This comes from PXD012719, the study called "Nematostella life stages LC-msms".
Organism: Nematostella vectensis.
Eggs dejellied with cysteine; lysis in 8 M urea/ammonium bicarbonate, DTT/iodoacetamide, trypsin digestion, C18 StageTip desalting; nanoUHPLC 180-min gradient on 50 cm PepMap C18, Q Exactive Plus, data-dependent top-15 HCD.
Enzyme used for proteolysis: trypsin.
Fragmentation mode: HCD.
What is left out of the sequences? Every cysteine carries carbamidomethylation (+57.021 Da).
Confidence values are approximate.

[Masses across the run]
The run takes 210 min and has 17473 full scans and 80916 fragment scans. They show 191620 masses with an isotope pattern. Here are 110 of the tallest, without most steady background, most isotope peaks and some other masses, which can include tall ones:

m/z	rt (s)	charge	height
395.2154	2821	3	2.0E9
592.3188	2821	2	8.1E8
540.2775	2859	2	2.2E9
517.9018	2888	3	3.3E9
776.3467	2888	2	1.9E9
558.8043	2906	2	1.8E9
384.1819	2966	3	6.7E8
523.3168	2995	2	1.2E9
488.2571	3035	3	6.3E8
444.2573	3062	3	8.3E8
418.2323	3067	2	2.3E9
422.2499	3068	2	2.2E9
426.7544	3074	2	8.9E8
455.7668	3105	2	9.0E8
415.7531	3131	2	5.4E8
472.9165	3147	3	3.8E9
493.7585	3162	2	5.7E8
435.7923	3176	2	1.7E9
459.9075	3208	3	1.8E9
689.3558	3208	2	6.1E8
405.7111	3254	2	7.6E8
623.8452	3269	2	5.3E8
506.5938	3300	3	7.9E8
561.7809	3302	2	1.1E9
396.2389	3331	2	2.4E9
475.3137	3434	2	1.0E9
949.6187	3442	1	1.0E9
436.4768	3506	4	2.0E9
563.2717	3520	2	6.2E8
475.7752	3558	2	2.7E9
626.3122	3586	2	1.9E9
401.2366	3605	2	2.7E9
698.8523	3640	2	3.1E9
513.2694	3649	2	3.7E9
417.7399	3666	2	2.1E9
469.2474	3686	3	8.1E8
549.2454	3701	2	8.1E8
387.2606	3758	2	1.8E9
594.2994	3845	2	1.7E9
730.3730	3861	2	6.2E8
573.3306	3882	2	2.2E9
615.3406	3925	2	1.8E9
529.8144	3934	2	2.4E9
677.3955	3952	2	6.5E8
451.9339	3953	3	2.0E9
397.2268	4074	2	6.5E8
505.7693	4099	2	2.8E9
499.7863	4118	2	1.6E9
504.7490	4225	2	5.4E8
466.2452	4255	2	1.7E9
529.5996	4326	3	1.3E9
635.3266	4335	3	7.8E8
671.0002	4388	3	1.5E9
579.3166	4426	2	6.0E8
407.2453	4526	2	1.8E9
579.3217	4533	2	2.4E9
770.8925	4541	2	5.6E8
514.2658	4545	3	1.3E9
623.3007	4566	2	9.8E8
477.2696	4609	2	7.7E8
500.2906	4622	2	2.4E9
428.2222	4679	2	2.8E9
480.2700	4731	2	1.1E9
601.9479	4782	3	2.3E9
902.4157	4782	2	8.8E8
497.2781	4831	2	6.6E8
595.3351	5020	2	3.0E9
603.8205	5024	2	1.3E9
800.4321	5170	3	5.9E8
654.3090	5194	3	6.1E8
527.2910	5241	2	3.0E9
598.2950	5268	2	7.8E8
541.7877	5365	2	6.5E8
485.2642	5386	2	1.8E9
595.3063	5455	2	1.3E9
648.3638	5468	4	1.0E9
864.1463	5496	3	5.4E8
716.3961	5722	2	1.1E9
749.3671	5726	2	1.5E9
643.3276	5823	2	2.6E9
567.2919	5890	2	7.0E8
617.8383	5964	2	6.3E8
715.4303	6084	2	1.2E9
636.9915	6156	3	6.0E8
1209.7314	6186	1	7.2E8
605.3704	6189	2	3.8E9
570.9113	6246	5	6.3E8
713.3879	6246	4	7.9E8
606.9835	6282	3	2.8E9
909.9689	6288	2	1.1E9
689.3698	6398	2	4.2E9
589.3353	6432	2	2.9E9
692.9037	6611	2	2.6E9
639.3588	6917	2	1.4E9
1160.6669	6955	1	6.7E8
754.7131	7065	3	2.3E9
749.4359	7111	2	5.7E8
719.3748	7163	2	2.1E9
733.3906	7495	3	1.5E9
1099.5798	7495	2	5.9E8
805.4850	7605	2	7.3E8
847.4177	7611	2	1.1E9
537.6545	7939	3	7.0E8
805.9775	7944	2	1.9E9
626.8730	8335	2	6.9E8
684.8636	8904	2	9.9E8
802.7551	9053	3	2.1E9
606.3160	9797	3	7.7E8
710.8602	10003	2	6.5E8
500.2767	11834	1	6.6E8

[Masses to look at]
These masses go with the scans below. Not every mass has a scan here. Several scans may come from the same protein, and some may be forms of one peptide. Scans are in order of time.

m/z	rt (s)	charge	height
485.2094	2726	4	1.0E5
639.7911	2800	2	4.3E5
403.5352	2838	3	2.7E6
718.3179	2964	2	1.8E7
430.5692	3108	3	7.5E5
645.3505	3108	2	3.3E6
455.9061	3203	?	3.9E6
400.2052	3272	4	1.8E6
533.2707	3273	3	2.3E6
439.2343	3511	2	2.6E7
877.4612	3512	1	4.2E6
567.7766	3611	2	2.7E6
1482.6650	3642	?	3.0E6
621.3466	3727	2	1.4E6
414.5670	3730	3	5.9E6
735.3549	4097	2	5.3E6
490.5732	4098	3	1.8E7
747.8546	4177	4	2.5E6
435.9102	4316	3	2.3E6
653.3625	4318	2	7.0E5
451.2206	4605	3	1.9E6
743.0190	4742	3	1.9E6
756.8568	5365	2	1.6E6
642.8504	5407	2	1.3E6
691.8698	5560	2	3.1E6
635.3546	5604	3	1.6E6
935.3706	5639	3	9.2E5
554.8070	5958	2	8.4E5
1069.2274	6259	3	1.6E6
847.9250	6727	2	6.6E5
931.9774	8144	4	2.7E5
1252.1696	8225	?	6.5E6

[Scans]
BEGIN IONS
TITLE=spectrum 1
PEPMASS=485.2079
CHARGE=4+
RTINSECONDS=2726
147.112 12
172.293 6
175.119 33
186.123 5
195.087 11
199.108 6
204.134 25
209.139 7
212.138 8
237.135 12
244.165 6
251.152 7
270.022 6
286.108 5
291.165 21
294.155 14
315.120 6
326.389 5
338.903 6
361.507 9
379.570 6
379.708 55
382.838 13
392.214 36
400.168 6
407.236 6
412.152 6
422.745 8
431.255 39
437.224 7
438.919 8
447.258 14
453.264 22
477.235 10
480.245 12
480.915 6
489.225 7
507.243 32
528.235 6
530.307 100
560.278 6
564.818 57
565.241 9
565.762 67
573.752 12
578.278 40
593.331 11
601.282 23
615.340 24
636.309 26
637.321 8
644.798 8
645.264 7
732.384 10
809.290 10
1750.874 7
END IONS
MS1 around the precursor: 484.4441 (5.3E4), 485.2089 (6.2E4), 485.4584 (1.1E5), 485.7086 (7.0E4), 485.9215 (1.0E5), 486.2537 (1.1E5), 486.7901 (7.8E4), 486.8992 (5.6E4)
Assigned peaks: 147.11 is y(1) +K, 204.13 is y(2) +G, 291.17 is y(3) +S, 392.21 is y(4) +T, 507.24 is y(5) +D, 578.28 is y(6) +A, 294.16 is b(3) +VGH, 407.24 is b(4) +I, 565.24 is b(10)^2+, 645.26 is b(11)^2+ +C, 186.12 is y(2)-H2O, 489.23 is y(5)-H2O
Peptide: VGHIGDKCDM[+15.9949]CAADTSGK
Confidence: 99%
From: Laminin subunit beta-1 (NEMVEDRAFT_v1g187372, A7S9X8)

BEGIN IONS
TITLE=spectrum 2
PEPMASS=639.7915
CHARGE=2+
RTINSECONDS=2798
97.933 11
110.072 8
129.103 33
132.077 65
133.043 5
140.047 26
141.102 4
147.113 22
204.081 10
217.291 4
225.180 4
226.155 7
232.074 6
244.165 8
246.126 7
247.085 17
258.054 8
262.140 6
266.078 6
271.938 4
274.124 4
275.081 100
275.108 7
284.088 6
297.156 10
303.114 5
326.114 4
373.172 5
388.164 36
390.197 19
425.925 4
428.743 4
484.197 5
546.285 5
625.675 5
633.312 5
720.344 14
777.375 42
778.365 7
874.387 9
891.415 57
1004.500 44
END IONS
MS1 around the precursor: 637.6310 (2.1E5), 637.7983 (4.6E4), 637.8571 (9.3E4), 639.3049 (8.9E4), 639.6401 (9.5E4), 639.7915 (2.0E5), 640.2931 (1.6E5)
Assigned peaks: 147.11 is y(1) +K, 262.14 is y(2) +D, 390.20 is y(3) +Q, 546.29 is y(5) +GV, 633.31 is y(6) +S, 720.34 is y(7) +S, 777.38 is y(8) +G, 891.42 is y(9) +N, 1004.50 is y(10) +L, 275.08 is b(2) +NC, 388.16 is b(3) +L, 129.10 is y(1)-H2O, 373.17 is y(3)-NH3, 874.39 is y(9)-NH3, 258.05 is b(2)-NH3, 484.20 is b(4)-H2O, 247.09 is a(2), 133.04 is imm. C(cam)
Peptide: NCLNGSSGVQDK
Confidence: 99%
From: Uncharacterized protein (NEMVEDRAFT_v1g244734, A7SEN9)

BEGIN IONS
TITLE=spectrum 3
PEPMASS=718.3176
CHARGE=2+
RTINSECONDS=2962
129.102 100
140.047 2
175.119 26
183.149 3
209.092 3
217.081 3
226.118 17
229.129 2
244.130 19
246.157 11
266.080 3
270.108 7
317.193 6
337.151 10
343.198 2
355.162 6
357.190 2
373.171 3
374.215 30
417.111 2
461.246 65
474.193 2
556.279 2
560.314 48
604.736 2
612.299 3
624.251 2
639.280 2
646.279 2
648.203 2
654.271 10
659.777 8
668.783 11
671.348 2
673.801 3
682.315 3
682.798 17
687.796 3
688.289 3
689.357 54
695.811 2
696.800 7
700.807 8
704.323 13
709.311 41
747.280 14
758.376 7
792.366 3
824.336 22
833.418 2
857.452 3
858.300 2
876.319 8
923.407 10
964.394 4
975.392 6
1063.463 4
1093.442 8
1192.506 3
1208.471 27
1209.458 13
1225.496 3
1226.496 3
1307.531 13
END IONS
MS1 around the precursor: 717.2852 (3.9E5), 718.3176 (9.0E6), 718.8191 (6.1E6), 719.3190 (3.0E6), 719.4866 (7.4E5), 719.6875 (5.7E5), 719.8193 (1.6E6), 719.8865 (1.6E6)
Assigned peaks: 175.12 is y(1) +R, 1063.46 is y(8), 1192.51 is y(9) +E, 1307.53 is y(10) +D, 654.27 is y(10)^2+, 244.13 is b(2) +KD, 373.17 is b(3) +E, 337.15 is y(6)-H2O^2+, 226.12 is b(2)-H2O, 355.16 is b(3)-H2O, 709.31 is precursor-H2O^2+
Peptide: KDEWWQ[+0.9840]SENGR
Confidence: 20%
Runners-up: KDEWWQSEN[+0.9840]GR (prob. 15%)
The doubt is over which residue is modified.
From: Laminin subunit beta-1 (NEMVEDRAFT_v1g187372, A7S9X8), if the peptide is right

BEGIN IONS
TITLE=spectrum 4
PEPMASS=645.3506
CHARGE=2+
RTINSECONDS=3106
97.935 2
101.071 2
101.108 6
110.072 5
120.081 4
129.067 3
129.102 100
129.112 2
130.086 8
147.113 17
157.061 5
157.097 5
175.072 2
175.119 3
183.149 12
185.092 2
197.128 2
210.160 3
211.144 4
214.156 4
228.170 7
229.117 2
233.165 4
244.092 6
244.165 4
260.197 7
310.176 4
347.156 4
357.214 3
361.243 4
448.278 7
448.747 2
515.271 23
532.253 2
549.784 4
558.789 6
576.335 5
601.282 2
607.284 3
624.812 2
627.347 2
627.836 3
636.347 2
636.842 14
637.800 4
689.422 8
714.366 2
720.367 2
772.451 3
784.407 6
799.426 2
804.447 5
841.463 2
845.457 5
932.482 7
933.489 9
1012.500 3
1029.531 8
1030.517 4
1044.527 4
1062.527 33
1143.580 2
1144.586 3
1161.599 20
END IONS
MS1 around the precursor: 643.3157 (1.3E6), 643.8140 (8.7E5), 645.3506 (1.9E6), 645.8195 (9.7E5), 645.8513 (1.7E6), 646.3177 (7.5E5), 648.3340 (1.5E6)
Assigned peaks: 147.11 is y(1) +K, 260.20 is y(2) +L, 361.24 is y(3) +T, 448.28 is y(4) +S, 576.34 is y(5) +Q, 689.42 is y(6) +I, 804.45 is y(7) +D, 933.49 is y(8) +E, 1062.53 is y(9) +E, 1161.60 is y(10) +V, 228.17 is b(2) +KV, 357.21 is b(3) +E, 601.28 is b(5) +ED, 714.37 is b(6) +I, 1143.58 is b(10), 129.10 is y(1)-H2O, 130.09 is y(1)-NH3, 1044.53 is y(9)-H2O, 210.16 is b(2)-H2O, 211.14 is b(2)-NH3, 1012.50 is b(9)-H2O, 101.11 is a(1), 636.35 is precursor-H2O^2+, 636.84 is precursor-NH3^2+, 229.12 is int(VE), 101.07 is imm. Q
Peptide: KVEEDIQSTLK
Confidence: 99%
From: 26S proteasome regulatory subunit 7 (NEMVEDRAFT_v1g189255, A7SFJ3)

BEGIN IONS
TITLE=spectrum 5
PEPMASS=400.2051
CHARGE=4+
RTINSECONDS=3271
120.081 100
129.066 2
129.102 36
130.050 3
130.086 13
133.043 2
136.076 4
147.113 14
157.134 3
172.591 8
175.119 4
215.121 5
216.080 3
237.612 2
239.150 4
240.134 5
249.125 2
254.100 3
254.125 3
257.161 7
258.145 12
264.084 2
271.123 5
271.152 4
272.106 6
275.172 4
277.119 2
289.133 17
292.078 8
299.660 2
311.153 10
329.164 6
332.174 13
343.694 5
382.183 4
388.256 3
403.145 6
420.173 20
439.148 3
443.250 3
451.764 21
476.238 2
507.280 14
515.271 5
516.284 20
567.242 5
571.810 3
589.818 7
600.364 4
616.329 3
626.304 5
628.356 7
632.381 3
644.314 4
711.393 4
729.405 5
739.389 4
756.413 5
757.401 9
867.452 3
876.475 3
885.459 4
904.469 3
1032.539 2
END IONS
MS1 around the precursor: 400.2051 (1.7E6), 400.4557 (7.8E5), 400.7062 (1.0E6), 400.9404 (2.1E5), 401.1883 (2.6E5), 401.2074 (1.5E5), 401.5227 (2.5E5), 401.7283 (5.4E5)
Assigned peaks: 147.11 is y(1) +K, 275.17 is y(2) +Q, 388.26 is y(3) +L, 632.38 is y(5) +PF, 451.76 is y(7)^2+ +NR, 516.28 is y(8)^2+ +E, 589.82 is y(9)^2+ +F, 289.13 is b(2) +KC, 420.17 is b(3) +M, 567.24 is b(4) +F, 129.10 is y(1)-H2O, 130.09 is y(1)-NH3, 257.16 is y(2)-H2O, 258.15 is y(2)-NH3, 443.25 is y(7)-NH3^2+, 507.28 is y(8)-H2O^2+, 271.12 is b(2)-H2O, 272.11 is b(2)-NH3, 403.15 is b(3)-NH3, 249.13 is int(FE-CO), 264.08 is int(CM-CO), 271.15 is int(NR), 277.12 is int(FE), 292.08 is int(CM), 439.15 is int(CMF), 515.27 is int(NRPF), 120.08 is imm. F, 133.04 is imm. C(cam)
Peptide: KCMFENRPFLQK
Confidence: 99%
From: Uncharacterized protein (NEMVEDRAFT_v1g244734, A7SEN9)

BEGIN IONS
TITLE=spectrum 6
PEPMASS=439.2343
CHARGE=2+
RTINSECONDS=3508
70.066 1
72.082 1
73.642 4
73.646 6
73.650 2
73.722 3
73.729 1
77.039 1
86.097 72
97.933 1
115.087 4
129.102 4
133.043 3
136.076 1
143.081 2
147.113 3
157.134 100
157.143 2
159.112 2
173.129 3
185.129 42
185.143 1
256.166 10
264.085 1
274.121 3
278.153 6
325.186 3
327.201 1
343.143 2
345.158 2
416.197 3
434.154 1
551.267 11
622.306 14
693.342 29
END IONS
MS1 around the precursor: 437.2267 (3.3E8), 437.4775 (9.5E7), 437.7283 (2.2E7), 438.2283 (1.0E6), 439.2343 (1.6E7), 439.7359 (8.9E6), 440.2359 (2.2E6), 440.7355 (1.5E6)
Assigned peaks: 147.11 is y(1) +K, 278.15 is y(2) +M, 551.27 is y(4) +IC, 622.31 is y(5) +A, 693.34 is y(6) +A, 185.13 is b(2) +AL, 256.17 is b(3) +A, 327.20 is b(4) +A, 129.10 is y(1)-H2O, 157.13 is a(2), 115.09 is int(AA-CO), 143.08 is int(AA), 274.12 is int(IC), 345.16 is int(AIC), 416.20 is int(AAIC), 86.10 is imm. L/I, 133.04 is imm. C(cam)
Peptide: ALAAICMK
Confidence: 99%
From: Uncharacterized protein (NEMVEDRAFT_v1g244734, A7SEN9)

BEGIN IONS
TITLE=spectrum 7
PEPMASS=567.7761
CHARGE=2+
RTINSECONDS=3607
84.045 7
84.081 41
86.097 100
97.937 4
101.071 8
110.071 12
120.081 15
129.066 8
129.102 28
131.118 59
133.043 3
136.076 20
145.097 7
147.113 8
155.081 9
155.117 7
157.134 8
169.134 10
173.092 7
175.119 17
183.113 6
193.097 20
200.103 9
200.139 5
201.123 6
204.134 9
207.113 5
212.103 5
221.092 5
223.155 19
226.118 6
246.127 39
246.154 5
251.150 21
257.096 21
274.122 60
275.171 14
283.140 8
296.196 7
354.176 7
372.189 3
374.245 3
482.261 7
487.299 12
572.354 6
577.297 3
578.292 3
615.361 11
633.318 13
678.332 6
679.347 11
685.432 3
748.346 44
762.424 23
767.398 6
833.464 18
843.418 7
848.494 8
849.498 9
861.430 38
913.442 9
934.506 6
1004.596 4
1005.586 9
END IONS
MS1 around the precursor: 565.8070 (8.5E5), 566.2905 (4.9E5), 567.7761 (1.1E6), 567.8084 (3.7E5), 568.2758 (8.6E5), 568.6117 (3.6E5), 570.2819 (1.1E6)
Assigned peaks: 147.11 is y(1) +K, 204.13 is y(2) +G, 275.17 is y(3) +A, 633.32 is y(7), 748.35 is y(8) +N[+0.9840], 861.43 is y(9) +L, 274.12 is b(2) +LC, 129.10 is y(1)-H2O, 843.42 is y(9)-H2O, 246.13 is a(2), 84.08 is imm. K-NH3, 86.10 is imm. L/I, 133.04 is imm. C(cam)
Peptide: LCLN[+0.9840]GSDVAGK
Confidence: 99%
From: Uncharacterized protein (NEMVEDRAFT_v1g244734, A7SEN9)

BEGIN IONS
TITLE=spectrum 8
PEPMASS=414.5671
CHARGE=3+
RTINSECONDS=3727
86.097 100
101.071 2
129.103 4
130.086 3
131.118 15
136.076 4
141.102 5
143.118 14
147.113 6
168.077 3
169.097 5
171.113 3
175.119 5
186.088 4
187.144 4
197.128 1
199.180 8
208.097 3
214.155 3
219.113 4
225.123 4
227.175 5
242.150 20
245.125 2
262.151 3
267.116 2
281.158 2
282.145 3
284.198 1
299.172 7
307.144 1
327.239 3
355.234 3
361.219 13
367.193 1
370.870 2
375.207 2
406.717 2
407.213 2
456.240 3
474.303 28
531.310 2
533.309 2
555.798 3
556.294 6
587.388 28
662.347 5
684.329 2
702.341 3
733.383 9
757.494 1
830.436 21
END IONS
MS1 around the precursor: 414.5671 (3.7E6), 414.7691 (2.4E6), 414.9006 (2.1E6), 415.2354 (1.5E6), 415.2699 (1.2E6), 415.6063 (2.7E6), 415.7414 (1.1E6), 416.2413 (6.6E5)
Assigned peaks: 147.11 is y(1) +K, 375.21 is y(3) +PM, 531.31 is y(4) +R, 662.35 is y(5) +M, 733.38 is y(6) +A, 367.19 is y(6)^2+, 830.44 is y(7) +P, 242.15 is b(2) +LQ, 299.17 is b(3) +G, 129.10 is y(1)-H2O, 130.09 is y(1)-NH3, 407.21 is y(7)-NH3^2+, 556.29 is y(10)-NH3^2+, 225.12 is b(2)-NH3, 281.16 is b(3)-H2O, 282.15 is b(3)-NH3, 214.16 is a(2), 141.10 is int(PA-CO), 143.12 is int(GL-CO), 169.10 is int(PA), 171.11 is int(GL), 186.09 is int(QG), 456.24 is int(PAMR), 684.33 is int(PAMRPM), 86.10 is imm. L/I, 101.07 is imm. Q
Peptide: LQGLPAMRPMK
Confidence: 99%
From: Large ribosomal subunit protein eL34 (NEMVEDRAFT_v1g237122, A7SCX9)

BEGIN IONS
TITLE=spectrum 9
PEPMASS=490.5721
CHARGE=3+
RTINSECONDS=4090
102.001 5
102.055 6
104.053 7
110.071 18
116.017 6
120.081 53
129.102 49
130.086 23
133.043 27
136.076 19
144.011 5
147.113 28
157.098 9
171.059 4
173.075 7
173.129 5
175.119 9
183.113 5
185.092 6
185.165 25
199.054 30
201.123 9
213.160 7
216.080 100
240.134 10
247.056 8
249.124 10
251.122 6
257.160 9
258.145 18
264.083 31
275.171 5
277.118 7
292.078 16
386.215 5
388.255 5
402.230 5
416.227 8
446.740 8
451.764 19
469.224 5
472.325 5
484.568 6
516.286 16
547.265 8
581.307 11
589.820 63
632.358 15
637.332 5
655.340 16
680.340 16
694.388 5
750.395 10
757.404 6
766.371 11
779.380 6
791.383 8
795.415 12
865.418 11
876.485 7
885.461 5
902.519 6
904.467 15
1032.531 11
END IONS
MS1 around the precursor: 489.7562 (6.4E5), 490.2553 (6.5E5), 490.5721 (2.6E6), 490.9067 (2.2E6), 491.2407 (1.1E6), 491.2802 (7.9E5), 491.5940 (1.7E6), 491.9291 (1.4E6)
Compared with scan 5, this peptide measures about 128.10 Da lighter. The peaks in common include scan 5's y(1), y(2), y(3), y(7)^2+, y(8)^2+ and y(9)^2+. Moved by the same mass: that scan's b(3) to 292.08 (b(2) here).
Assigned peaks: 147.11 is y(1) +K, 275.17 is y(2) +Q, 388.26 is y(3) +L, 902.52 is y(7), 451.76 is y(7)^2+, 516.29 is y(8)^2+ +E, 589.82 is y(9)^2+ +F, 655.34 is y(10)^2+ +M, 292.08 is b(2) +CM, 129.10 is y(1)-H2O, 130.09 is y(1)-NH3, 257.16 is y(2)-H2O, 258.15 is y(2)-NH3, 581.31 is y(9)-NH3^2+, 133.04 is a(1), 264.08 is a(2), 484.57 is precursor-H2O^3+, 547.27 is int(FENR), 102.06 is imm. E, 104.05 is imm. M, 120.08 is imm. F
Peptide: CMFENRPFLQK
Confidence: 99%
From: Uncharacterized protein (NEMVEDRAFT_v1g244734, A7SEN9)

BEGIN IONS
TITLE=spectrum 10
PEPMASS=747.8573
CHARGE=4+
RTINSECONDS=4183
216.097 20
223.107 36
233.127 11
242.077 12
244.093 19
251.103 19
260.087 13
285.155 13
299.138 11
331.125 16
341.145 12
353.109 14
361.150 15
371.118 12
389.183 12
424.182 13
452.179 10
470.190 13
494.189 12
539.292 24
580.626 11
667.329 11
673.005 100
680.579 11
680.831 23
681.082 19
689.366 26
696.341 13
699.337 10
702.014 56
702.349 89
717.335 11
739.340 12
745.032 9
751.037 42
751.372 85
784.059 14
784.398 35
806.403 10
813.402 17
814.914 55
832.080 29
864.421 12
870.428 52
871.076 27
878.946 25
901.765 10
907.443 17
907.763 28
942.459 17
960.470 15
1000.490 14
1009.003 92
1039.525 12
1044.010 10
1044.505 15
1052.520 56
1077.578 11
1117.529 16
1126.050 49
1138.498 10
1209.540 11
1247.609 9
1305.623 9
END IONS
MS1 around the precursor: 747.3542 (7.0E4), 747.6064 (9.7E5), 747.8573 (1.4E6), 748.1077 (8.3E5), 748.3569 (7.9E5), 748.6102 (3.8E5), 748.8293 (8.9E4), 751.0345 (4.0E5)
Assigned peaks: no ion series assigned
Peptide: not identified

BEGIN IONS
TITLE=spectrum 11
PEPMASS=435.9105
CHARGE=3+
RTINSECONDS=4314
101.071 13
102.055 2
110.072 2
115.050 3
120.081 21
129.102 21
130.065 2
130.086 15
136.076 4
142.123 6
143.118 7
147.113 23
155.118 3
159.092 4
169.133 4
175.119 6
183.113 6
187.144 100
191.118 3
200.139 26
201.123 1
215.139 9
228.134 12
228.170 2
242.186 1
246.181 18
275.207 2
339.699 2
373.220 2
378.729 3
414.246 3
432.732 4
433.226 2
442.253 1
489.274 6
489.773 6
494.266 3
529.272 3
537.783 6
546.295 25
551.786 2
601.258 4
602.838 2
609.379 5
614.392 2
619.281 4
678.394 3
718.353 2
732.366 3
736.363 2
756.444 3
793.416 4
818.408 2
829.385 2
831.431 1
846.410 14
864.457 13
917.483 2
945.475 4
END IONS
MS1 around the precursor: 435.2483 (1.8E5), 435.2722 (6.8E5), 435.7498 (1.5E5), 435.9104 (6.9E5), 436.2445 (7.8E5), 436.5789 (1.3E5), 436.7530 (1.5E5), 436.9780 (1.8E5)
Assigned peaks: 147.11 is y(1) +K, 246.18 is y(2) +V, 678.39 is y(5) +RFE, 339.70 is y(5)^2+, 793.42 is y(6) +D, 864.46 is y(7) +A, 432.73 is y(7)^2+, 489.27 is y(8)^2+ +L, 546.30 is y(9)^2+ +N, 602.84 is y(10)^2+ +I, 215.14 is b(2) +TI, 129.10 is y(1)-H2O, 130.09 is y(1)-NH3, 228.17 is y(2)-H2O, 537.78 is y(9)-NH3^2+, 187.14 is a(2), 200.14 is int(IN-CO), 228.13 is int(IN), 102.06 is imm. E, 120.08 is imm. F, 489.77 is y(8)^2+ M+1
Peptide: TINLADRFEVK
Confidence: 99%
From: Pre-mRNA-processing factor 19 (NEMVEDRAFT_v1g199033, A7RLW2)

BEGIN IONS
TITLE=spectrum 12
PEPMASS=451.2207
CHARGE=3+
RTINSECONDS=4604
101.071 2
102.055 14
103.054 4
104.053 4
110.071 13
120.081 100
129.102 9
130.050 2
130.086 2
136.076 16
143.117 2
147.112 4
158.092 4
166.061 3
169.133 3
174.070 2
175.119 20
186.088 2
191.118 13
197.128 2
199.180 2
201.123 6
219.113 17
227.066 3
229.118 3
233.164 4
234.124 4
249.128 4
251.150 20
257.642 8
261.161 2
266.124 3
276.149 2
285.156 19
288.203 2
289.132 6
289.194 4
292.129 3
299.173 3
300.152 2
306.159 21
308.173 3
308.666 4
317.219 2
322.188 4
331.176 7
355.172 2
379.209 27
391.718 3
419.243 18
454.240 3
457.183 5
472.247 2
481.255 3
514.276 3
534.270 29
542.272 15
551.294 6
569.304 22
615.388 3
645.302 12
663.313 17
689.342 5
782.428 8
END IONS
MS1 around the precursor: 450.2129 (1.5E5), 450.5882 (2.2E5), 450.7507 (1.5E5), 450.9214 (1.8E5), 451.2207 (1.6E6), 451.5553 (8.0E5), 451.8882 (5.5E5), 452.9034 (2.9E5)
Assigned peaks: 175.12 is y(1) +R, 306.16 is y(2) +M, 419.24 is y(3) +I, 534.27 is y(4) +D, 663.31 is y(5) +E, 251.15 is b(2) +IH, 379.21 is b(3) +Q, 542.27 is b(4) +Y, 689.34 is b(5) +F, 158.09 is y(1)-NH3, 289.13 is y(2)-NH3, 645.30 is y(5)-H2O, 514.28 is a(4), 201.12 is int(DI-CO), 229.12 is int(DI), 266.12 is int(HQ), 292.13 is int(QY), 101.07 is imm. Q, 102.06 is imm. E, 104.05 is imm. M, 110.07 is imm. H, 120.08 is imm. F, 136.08 is imm. Y
Peptide: IHQYFEDIMR
Confidence: 99%
From: Late endosomal/lysosomal adaptor and MAPK and MTOR activator 3 (NEMVEDRAFT_v1g239924, A7RQ93)

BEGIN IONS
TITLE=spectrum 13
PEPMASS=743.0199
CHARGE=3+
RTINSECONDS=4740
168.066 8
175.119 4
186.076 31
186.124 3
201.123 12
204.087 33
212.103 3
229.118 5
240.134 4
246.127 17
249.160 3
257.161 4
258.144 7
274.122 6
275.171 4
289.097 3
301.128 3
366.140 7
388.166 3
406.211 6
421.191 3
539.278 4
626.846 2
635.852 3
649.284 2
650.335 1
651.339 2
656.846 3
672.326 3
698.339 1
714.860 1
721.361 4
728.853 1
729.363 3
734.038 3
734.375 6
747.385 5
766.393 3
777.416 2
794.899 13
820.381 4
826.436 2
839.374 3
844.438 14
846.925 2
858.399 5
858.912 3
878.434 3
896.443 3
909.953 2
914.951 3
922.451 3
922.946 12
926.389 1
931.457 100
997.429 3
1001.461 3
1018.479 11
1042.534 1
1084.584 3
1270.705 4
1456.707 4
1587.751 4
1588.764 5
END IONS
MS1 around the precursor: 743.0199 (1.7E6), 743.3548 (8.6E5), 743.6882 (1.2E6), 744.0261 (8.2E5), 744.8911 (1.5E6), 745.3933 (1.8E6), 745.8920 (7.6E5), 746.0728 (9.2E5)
Assigned peaks: 275.17 is y(2) +QK, 406.21 is y(3) +M, 650.34 is y(5) +PF, 747.39 is y(6) +P, 844.44 is y(7) +P, 1042.53 is y(9) +PT, 656.85 is y(11)^2+ +NR, 721.36 is y(12)^2+ +E, 794.90 is y(13)^2+ +F, 274.12 is b(2) +CL, 421.19 is b(3) +F, 820.38 is b(6) +ENR, 1018.48 is b(8) +PT, 1456.71 is b(12), 728.85 is b(12)^2+, 1587.75 is b(13) +M, 858.40 is b(14)^2+ +Q, 257.16 is y(2)-H2O, 258.14 is y(2)-NH3, 1001.46 is b(8)-NH3, 246.13 is a(2), 168.07 is HexNAc-2H2O, 186.08 is HexNAc-H2O, 204.09 is HexNAc, 366.14 is HexHexNAc, 931.46 is Y0^2+, 1588.76 is b(13) M+1
Peptide: CLFENRPT[+365.1322]PPPFMQK
Confidence: 90%
From: Uncharacterized protein (NEMVEDRAFT_v1g244734, A7SEN9)

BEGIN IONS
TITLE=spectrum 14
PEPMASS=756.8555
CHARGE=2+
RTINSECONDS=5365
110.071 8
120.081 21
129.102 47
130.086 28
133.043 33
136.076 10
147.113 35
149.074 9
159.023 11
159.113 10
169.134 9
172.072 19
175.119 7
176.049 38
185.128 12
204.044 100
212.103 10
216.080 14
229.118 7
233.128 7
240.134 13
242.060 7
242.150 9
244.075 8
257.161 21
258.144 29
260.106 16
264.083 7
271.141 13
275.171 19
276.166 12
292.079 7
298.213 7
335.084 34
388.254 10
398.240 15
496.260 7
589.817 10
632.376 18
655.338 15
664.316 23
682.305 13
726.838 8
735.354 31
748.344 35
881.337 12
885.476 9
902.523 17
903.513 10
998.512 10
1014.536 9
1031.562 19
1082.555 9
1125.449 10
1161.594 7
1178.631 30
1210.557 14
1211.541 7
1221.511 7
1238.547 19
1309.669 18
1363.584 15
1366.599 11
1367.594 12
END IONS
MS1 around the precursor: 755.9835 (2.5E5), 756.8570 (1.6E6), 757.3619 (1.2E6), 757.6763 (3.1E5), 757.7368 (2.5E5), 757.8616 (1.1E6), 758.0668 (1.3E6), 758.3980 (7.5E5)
Against scan 9, this peptide measures about 43.00 Da heavier. The peaks in common include scan 9's y(1), y(2), y(3), y(7), y(9)^2+ and y(10)^2+. Shifted by that mass: that scan's b(2) to 335.08.
Assigned peaks: 147.11 is y(1) +K, 275.17 is y(2) +Q, 388.25 is y(3) +L, 632.38 is y(5) +PF, 902.52 is y(7) +NR, 1031.56 is y(8) +E, 1178.63 is y(9) +F, 589.82 is y(9)^2+, 1309.67 is y(10) +M, 655.34 is y(10)^2+, 204.04 is b(1) +[+43.0058]-C, 335.08 is b(2) +M, 881.34 is b(6), 1125.45 is b(8) +PF, 1238.55 is b(9) +L, 1366.60 is b(10) +Q, 129.10 is y(1)-H2O, 130.09 is y(1)-NH3, 257.16 is y(2)-H2O, 258.14 is y(2)-NH3, 1014.54 is y(8)-NH3, 1161.59 is y(9)-NH3, 1221.51 is b(9)-NH3, 176.05 is a(1), 748.34 is precursor-NH3^2+, 242.15 is int(LQ), 120.08 is imm. F, 133.04 is imm. C(cam), 1367.59 is b(10) M+1
Peptide: [+43.0058]-CMFENRPFLQK
Confidence: 90%
From: Uncharacterized protein (NEMVEDRAFT_v1g244734, A7SEN9)

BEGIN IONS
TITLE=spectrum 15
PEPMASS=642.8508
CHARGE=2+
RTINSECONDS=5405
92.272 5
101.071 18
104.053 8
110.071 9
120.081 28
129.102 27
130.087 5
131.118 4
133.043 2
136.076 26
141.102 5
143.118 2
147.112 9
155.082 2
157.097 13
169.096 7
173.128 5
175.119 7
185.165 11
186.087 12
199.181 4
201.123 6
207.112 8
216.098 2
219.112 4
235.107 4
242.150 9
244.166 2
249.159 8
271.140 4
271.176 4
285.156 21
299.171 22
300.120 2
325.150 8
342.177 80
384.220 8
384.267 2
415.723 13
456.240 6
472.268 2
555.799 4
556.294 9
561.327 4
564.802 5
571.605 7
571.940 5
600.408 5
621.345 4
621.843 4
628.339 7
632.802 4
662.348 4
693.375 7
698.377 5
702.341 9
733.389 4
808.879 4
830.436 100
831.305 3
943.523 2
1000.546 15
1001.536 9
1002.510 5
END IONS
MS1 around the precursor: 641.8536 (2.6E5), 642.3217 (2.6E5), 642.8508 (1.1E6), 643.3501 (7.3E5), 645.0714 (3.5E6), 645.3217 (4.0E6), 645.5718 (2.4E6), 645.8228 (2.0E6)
Relative to scan 8, the neutral mass is about 43.01 Da heavier. The peaks in common include scan 8's y(1), y(5), y(6) and y(7). Moved by the same mass: scan 8's b(2) to 285.16, b(3) to 342.18.
Assigned peaks: 147.11 is y(1) +K, 662.35 is y(5), 733.39 is y(6) +A, 830.44 is y(7) +P, 415.72 is y(7)^2+, 943.52 is y(8) +L, 472.27 is y(8)^2+, 1000.55 is y(9) +G, 564.80 is y(10)^2+ +Q, 157.10 is b(1) +[+43.0058]-L, 285.16 is b(2) +Q, 342.18 is b(3) +G, 130.09 is y(1)-NH3, 556.29 is y(10)-NH3^2+, 325.15 is b(3)-NH3, 129.10 is a(1), 141.10 is int(PA-CO), 169.10 is int(PA), 186.09 is int(QG), 299.17 is int(QGL), 456.24 is int(PAMR), 101.07 is imm. Q, 104.05 is imm. M
Peptide: [+43.0058]-LQGLPAMRPMK
Confidence: 90%
From: Large ribosomal subunit protein eL34 (NEMVEDRAFT_v1g237122, A7SCX9)

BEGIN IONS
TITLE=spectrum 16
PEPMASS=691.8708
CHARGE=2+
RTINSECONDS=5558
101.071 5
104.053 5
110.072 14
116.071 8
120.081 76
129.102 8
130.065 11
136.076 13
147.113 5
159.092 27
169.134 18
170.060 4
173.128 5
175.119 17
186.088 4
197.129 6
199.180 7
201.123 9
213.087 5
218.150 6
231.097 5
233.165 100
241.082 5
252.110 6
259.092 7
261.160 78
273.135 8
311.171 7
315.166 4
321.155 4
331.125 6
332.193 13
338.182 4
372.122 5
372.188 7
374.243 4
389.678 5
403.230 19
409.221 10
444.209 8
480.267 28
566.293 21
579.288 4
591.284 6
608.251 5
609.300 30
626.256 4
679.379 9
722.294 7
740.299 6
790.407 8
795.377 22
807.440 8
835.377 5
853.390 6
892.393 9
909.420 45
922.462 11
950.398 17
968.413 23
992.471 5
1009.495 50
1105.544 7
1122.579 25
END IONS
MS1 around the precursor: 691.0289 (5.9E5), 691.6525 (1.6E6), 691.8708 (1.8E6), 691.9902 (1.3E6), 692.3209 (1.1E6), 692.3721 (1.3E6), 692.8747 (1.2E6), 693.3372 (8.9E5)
Assigned peaks: 147.11 is y(1) +K, 218.15 is y(2) +A, 332.19 is y(3) +N, 403.23 is y(4) +A, 566.29 is y(5) +Y, 679.38 is y(6) +L, 807.44 is y(7) +Q, 922.46 is y(8) +D, 1009.50 is y(9) +S, 1122.58 is y(10) +I, 261.16 is b(2) +FL, 374.24 is b(3) +I, 129.10 is y(1)-H2O, 201.12 is y(2)-NH3, 315.17 is y(3)-NH3, 790.41 is y(7)-NH3, 992.47 is y(9)-NH3, 1105.54 is y(10)-NH3, 233.17 is a(2), 186.09 is int(AN), 331.13 is int(SDQ), 444.21 is int(ISDQ), 101.07 is imm. Q, 120.08 is imm. F, 136.08 is imm. Y
Peptide: FLISDQLYANAK
Confidence: 99%
From: Prefoldin subunit 3 (NEMVEDRAFT_v1g176056, A7T0Y5)

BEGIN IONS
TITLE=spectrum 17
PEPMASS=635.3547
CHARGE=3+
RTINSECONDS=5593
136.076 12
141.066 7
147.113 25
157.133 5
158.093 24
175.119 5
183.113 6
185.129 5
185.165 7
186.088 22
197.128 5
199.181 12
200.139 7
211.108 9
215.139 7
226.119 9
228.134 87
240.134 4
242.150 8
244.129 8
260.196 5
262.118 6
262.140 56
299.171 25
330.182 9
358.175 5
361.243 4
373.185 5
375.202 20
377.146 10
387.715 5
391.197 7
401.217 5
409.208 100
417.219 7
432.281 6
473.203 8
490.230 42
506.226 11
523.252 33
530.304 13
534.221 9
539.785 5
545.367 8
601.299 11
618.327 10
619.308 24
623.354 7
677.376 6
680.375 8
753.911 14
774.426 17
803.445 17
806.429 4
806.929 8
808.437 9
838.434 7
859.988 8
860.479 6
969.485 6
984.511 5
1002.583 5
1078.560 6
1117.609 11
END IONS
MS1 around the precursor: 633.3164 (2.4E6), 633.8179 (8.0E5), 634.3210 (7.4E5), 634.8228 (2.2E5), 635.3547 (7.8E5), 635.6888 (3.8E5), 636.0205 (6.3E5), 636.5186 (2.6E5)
Assigned peaks: 147.11 is y(1) +K, 260.20 is y(2) +L, 361.24 is y(3) +T, 432.28 is y(4) +A, 545.37 is y(5) +I, 1002.58 is y(9), 1117.61 is y(10) +D, 623.35 is y(11)^2+ +K, 680.38 is y(12)^2+ +N, 753.91 is y(13)^2+ +F, 803.45 is y(14)^2+ +V, 859.99 is y(15)^2+ +I, 186.09 is b(2) +NA, 299.17 is b(3) +I, 158.09 is a(2), 358.18 is int(NKD)
Peptide: NAIVFNKDTEQVIATLK
Confidence: 99%
From: Pre-mRNA-processing factor 19 (NEMVEDRAFT_v1g199033, A7RLW2)

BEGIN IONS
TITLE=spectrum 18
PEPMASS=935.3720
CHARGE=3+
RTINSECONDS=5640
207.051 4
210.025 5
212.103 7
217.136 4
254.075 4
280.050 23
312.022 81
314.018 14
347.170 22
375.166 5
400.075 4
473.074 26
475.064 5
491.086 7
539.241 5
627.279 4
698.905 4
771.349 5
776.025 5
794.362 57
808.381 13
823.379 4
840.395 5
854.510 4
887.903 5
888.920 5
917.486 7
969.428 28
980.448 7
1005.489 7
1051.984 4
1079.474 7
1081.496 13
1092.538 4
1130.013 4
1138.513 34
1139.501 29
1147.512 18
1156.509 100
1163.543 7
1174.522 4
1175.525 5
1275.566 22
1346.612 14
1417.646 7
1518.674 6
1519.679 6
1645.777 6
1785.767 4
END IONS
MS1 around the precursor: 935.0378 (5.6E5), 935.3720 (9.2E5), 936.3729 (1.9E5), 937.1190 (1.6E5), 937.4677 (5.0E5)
Assigned peaks: no ion series assigned
Peptide: unassigned

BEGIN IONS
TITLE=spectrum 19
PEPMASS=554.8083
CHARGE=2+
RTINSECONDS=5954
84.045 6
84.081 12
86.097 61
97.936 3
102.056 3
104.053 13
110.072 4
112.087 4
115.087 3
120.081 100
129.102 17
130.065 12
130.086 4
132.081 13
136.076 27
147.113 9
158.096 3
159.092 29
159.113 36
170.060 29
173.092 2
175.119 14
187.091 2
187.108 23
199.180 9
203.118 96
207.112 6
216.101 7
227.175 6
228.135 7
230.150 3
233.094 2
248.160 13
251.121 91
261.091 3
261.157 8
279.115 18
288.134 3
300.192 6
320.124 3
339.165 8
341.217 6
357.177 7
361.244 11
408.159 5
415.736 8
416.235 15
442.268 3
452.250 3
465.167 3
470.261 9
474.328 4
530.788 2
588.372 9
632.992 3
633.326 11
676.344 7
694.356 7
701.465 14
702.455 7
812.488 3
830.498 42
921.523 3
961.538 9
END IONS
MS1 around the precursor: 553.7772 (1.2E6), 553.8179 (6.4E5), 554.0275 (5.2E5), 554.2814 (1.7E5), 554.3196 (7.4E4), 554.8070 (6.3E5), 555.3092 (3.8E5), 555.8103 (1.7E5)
Assigned peaks: 147.11 is y(1) +K, 248.16 is y(2) +T, 361.24 is y(3) +L, 474.33 is y(4) +L, 588.37 is y(5) +N, 830.50 is y(7) +EI, 961.54 is y(8) +M, 279.12 is b(2) +FM, 408.16 is b(3) +E, 129.10 is y(1)-H2O, 130.09 is y(1)-NH3, 230.15 is y(2)-H2O, 812.49 is y(7)-H2O, 251.12 is a(2), 199.18 is int(LL-CO), 227.18 is int(LL), 228.14 is int(IN), 233.09 is int(ME-CO), 261.09 is int(ME), 339.17 is int(EIN-H2O), 341.22 is int(INL), 357.18 is int(EIN), 442.27 is int(NLLT), 470.26 is int(EINL), 84.05 is imm. E-H2O, 84.08 is imm. K-NH3, 86.10 is imm. L/I, 102.06 is imm. E, 104.05 is imm. M, 120.08 is imm. F
Peptide: FMEINLLTK
Confidence: 99%
From: Prefoldin subunit 3 (NEMVEDRAFT_v1g176056, A7T0Y5)

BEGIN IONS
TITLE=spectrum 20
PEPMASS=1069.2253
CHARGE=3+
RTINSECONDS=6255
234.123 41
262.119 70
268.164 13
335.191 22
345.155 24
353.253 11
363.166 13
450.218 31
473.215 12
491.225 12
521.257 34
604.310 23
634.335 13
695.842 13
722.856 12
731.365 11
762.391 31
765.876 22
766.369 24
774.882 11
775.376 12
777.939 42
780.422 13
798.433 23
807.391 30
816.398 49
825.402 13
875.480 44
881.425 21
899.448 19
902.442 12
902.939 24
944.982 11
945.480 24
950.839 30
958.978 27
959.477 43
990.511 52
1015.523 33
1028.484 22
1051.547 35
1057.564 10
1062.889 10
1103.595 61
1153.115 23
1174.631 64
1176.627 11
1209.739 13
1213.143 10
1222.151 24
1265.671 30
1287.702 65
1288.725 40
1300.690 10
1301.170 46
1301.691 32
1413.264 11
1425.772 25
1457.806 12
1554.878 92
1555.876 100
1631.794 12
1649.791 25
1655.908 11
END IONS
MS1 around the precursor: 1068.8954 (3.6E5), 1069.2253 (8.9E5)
Assigned peaks: 335.19 is y(3) +TSK, 450.22 is y(4) +D, 521.26 is y(5) +A, 634.34 is y(6) +L, 875.48 is y(8) +LQ, 990.51 is y(9) +D, 1103.60 is y(10) +L, 1174.63 is y(11) +A, 1287.70 is y(12) +L, 1457.81 is y(14) +GI, 1554.88 is y(15) +P, 777.94 is y(15)^2+, 1655.91 is y(16) +T, 1153.12 is y(23)^2+, 1300.69 is y(26)^2+ +ASH, 262.12 is b(2) +NF, 363.17 is b(3) +T, 491.23 is b(4) +Q, 604.31 is b(5) +I, 899.45 is b(8) +ASH, 695.84 is b(13)^2+, 731.37 is b(14)^2+ +A, 774.88 is b(15)^2+ +S, 1649.79 is b(16) +T, 825.40 is b(16)^2+, 902.44 is b(18)^2+ +PG, 958.98 is b(19)^2+ +I, 1015.52 is b(20)^2+ +L, 345.16 is b(3)-H2O, 473.22 is b(4)-H2O, 881.43 is b(8)-H2O, 722.86 is b(14)-NH3^2+, 765.88 is b(15)-H2O^2+, 766.37 is b(15)-NH3^2+, 1631.79 is b(16)-H2O, 816.40 is b(16)-H2O^2+, 1213.14 is b(24)-NH3^2+, 234.12 is a(2), 1062.89 is precursor-NH3^3+, 268.16 is int(PGL), 902.94 is b(18)^2+ M+1, 959.48 is b(19)^2+ M+1, 1555.88 is y(15) M+1
Peptide: NFTQIASHPGLHSASTPGILALDLQLADTSK picked at isotope +2
Confidence: 99%
From: Pre-mRNA-processing factor 19 (NEMVEDRAFT_v1g199033, A7RLW2)

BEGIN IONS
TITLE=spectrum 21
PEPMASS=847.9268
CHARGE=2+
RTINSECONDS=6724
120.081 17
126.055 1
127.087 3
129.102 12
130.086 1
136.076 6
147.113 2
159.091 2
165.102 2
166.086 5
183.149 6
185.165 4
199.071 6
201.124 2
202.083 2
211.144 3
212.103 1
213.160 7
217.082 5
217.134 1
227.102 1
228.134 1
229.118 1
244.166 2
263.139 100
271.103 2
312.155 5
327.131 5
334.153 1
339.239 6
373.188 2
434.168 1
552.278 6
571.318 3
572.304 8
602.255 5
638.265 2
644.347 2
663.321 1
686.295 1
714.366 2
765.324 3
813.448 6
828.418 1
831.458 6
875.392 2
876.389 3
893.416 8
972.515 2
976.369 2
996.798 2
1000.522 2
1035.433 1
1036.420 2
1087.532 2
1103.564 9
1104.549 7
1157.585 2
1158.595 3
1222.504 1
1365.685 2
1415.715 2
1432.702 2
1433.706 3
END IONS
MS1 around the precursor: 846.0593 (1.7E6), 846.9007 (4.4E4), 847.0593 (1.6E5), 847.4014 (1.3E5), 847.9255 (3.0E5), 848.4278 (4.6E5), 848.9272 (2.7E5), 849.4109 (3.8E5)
Assigned peaks: 166.09 is y(1) +F, 263.14 is y(2) +P, 1365.69 is y(11), 217.08 is b(2) +ES, 831.46 is b(7), 1157.59 is b(10) +PND, 1432.70 is b(12) +FQ, 373.19 is y(3)-H2O, 199.07 is b(2)-H2O, 312.16 is b(3)-H2O, 813.45 is b(7)-H2O, 183.15 is int(LP-CO), 201.12 is int(SL), 211.14 is int(LP), 212.10 is int(PN), 327.13 is int(PND), 339.24 is int(PIK), 602.26 is int(PNDFQ), 120.08 is imm. F, 136.08 is imm. Y, 1433.71 is b(12) M+1
Peptide: ESLPIKYPNDFQPF
Confidence: 90%
From: Uncharacterized protein (NEMVEDRAFT_v1g210949, A7SEB8)

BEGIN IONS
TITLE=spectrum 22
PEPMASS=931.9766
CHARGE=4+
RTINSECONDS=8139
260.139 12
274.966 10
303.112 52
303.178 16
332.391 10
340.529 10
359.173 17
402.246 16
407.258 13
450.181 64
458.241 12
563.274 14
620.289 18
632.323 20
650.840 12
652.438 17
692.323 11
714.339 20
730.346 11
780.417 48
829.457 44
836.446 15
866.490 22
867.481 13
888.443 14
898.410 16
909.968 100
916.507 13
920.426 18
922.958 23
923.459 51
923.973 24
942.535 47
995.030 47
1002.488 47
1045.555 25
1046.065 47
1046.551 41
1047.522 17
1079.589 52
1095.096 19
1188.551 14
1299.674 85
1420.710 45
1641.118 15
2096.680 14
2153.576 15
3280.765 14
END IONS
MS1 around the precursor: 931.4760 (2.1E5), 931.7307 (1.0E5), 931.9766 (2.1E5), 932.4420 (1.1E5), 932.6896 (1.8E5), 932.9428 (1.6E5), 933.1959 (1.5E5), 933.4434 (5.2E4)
Assigned peaks: no ion series assigned
Peptide: no reliable match

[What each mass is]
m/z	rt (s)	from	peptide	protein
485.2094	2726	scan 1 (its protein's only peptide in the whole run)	VGHIGDKCDM[+15.9949]CAADTSGK	Laminin subunit beta-1 (A7S9X8) (rests on one peptide)
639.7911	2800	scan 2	NCLNGSSGVQDK	Uncharacterized protein (A7SEN9)
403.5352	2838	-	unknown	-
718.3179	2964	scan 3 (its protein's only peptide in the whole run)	KDEWWQ[+0.9840]SENGR (only a guess)	Laminin subunit beta-1 (A7S9X8), if the peptide is right (rests on one peptide)
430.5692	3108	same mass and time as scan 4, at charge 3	KVEEDIQSTLK	26S proteasome regulatory subunit 7 (A7SFJ3)
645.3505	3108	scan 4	KVEEDIQSTLK	26S proteasome regulatory subunit 7 (A7SFJ3)
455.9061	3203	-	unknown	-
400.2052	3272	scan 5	KCMFENRPFLQK	Uncharacterized protein (A7SEN9)
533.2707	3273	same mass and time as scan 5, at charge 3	KCMFENRPFLQK	Uncharacterized protein (A7SEN9)
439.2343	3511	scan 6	ALAAICMK	Uncharacterized protein (A7SEN9)
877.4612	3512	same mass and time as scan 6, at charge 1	ALAAICMK	Uncharacterized protein (A7SEN9)
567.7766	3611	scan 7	LCLN[+0.9840]GSDVAGK	Uncharacterized protein (A7SEN9)
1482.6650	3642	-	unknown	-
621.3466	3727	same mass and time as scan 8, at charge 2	LQGLPAMRPMK	Large ribosomal subunit protein eL34 (A7SCX9)
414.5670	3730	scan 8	LQGLPAMRPMK	Large ribosomal subunit protein eL34 (A7SCX9)
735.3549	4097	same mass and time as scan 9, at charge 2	CMFENRPFLQK	Uncharacterized protein (A7SEN9)
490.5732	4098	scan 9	CMFENRPFLQK	Uncharacterized protein (A7SEN9)
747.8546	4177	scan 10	unknown	-
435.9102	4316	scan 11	TINLADRFEVK	Pre-mRNA-processing factor 19 (A7RLW2)
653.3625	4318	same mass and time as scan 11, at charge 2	TINLADRFEVK	Pre-mRNA-processing factor 19 (A7RLW2)
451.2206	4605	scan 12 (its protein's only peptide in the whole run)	IHQYFEDIMR	Late endosomal/lysosomal adaptor and MAPK and MTOR activator 3 (A7RQ93) (rests on one peptide)
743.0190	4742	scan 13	CLFENRPT[+365.1322]PPPFMQK	Uncharacterized protein (A7SEN9)
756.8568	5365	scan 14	[+43.0058]-CMFENRPFLQK	Uncharacterized protein (A7SEN9)
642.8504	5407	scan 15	[+43.0058]-LQGLPAMRPMK	Large ribosomal subunit protein eL34 (A7SCX9)
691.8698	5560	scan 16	FLISDQLYANAK	Prefoldin subunit 3 (A7T0Y5)
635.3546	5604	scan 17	NAIVFNKDTEQVIATLK	Pre-mRNA-processing factor 19 (A7RLW2)
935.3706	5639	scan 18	unknown	-
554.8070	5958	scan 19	FMEINLLTK	Prefoldin subunit 3 (A7T0Y5)
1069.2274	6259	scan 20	NFTQIASHPGLHSASTPGILALDLQLADTSK picked at isotope +2	Pre-mRNA-processing factor 19 (A7RLW2)
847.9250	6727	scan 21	ESLPIKYPNDFQPF	Uncharacterized protein (A7SEB8)
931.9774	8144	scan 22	unknown	-
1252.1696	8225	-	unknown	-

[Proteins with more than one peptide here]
- Scans 2, 5, 6, 7, 9, 13 and 14: 6 peptides of Uncharacterized protein (NEMVEDRAFT_v1g244734, A7SEN9). These scans cover residues 92-103, 112-123, 126-133, 209-223 and 288-298 of its 348 residues.
- Scans 11, 17 and 20: 3 peptides of Pre-mRNA-processing factor 19 (NEMVEDRAFT_v1g199033, A7RLW2). These scans cover residues 209-239, 248-264 and 433-443 of its 508 residues.
- Scans 16 and 19: 2 peptides of Prefoldin subunit 3 (NEMVEDRAFT_v1g176056, A7T0Y5). These scans cover residues 58-66 and 101-112 of its 190 residues.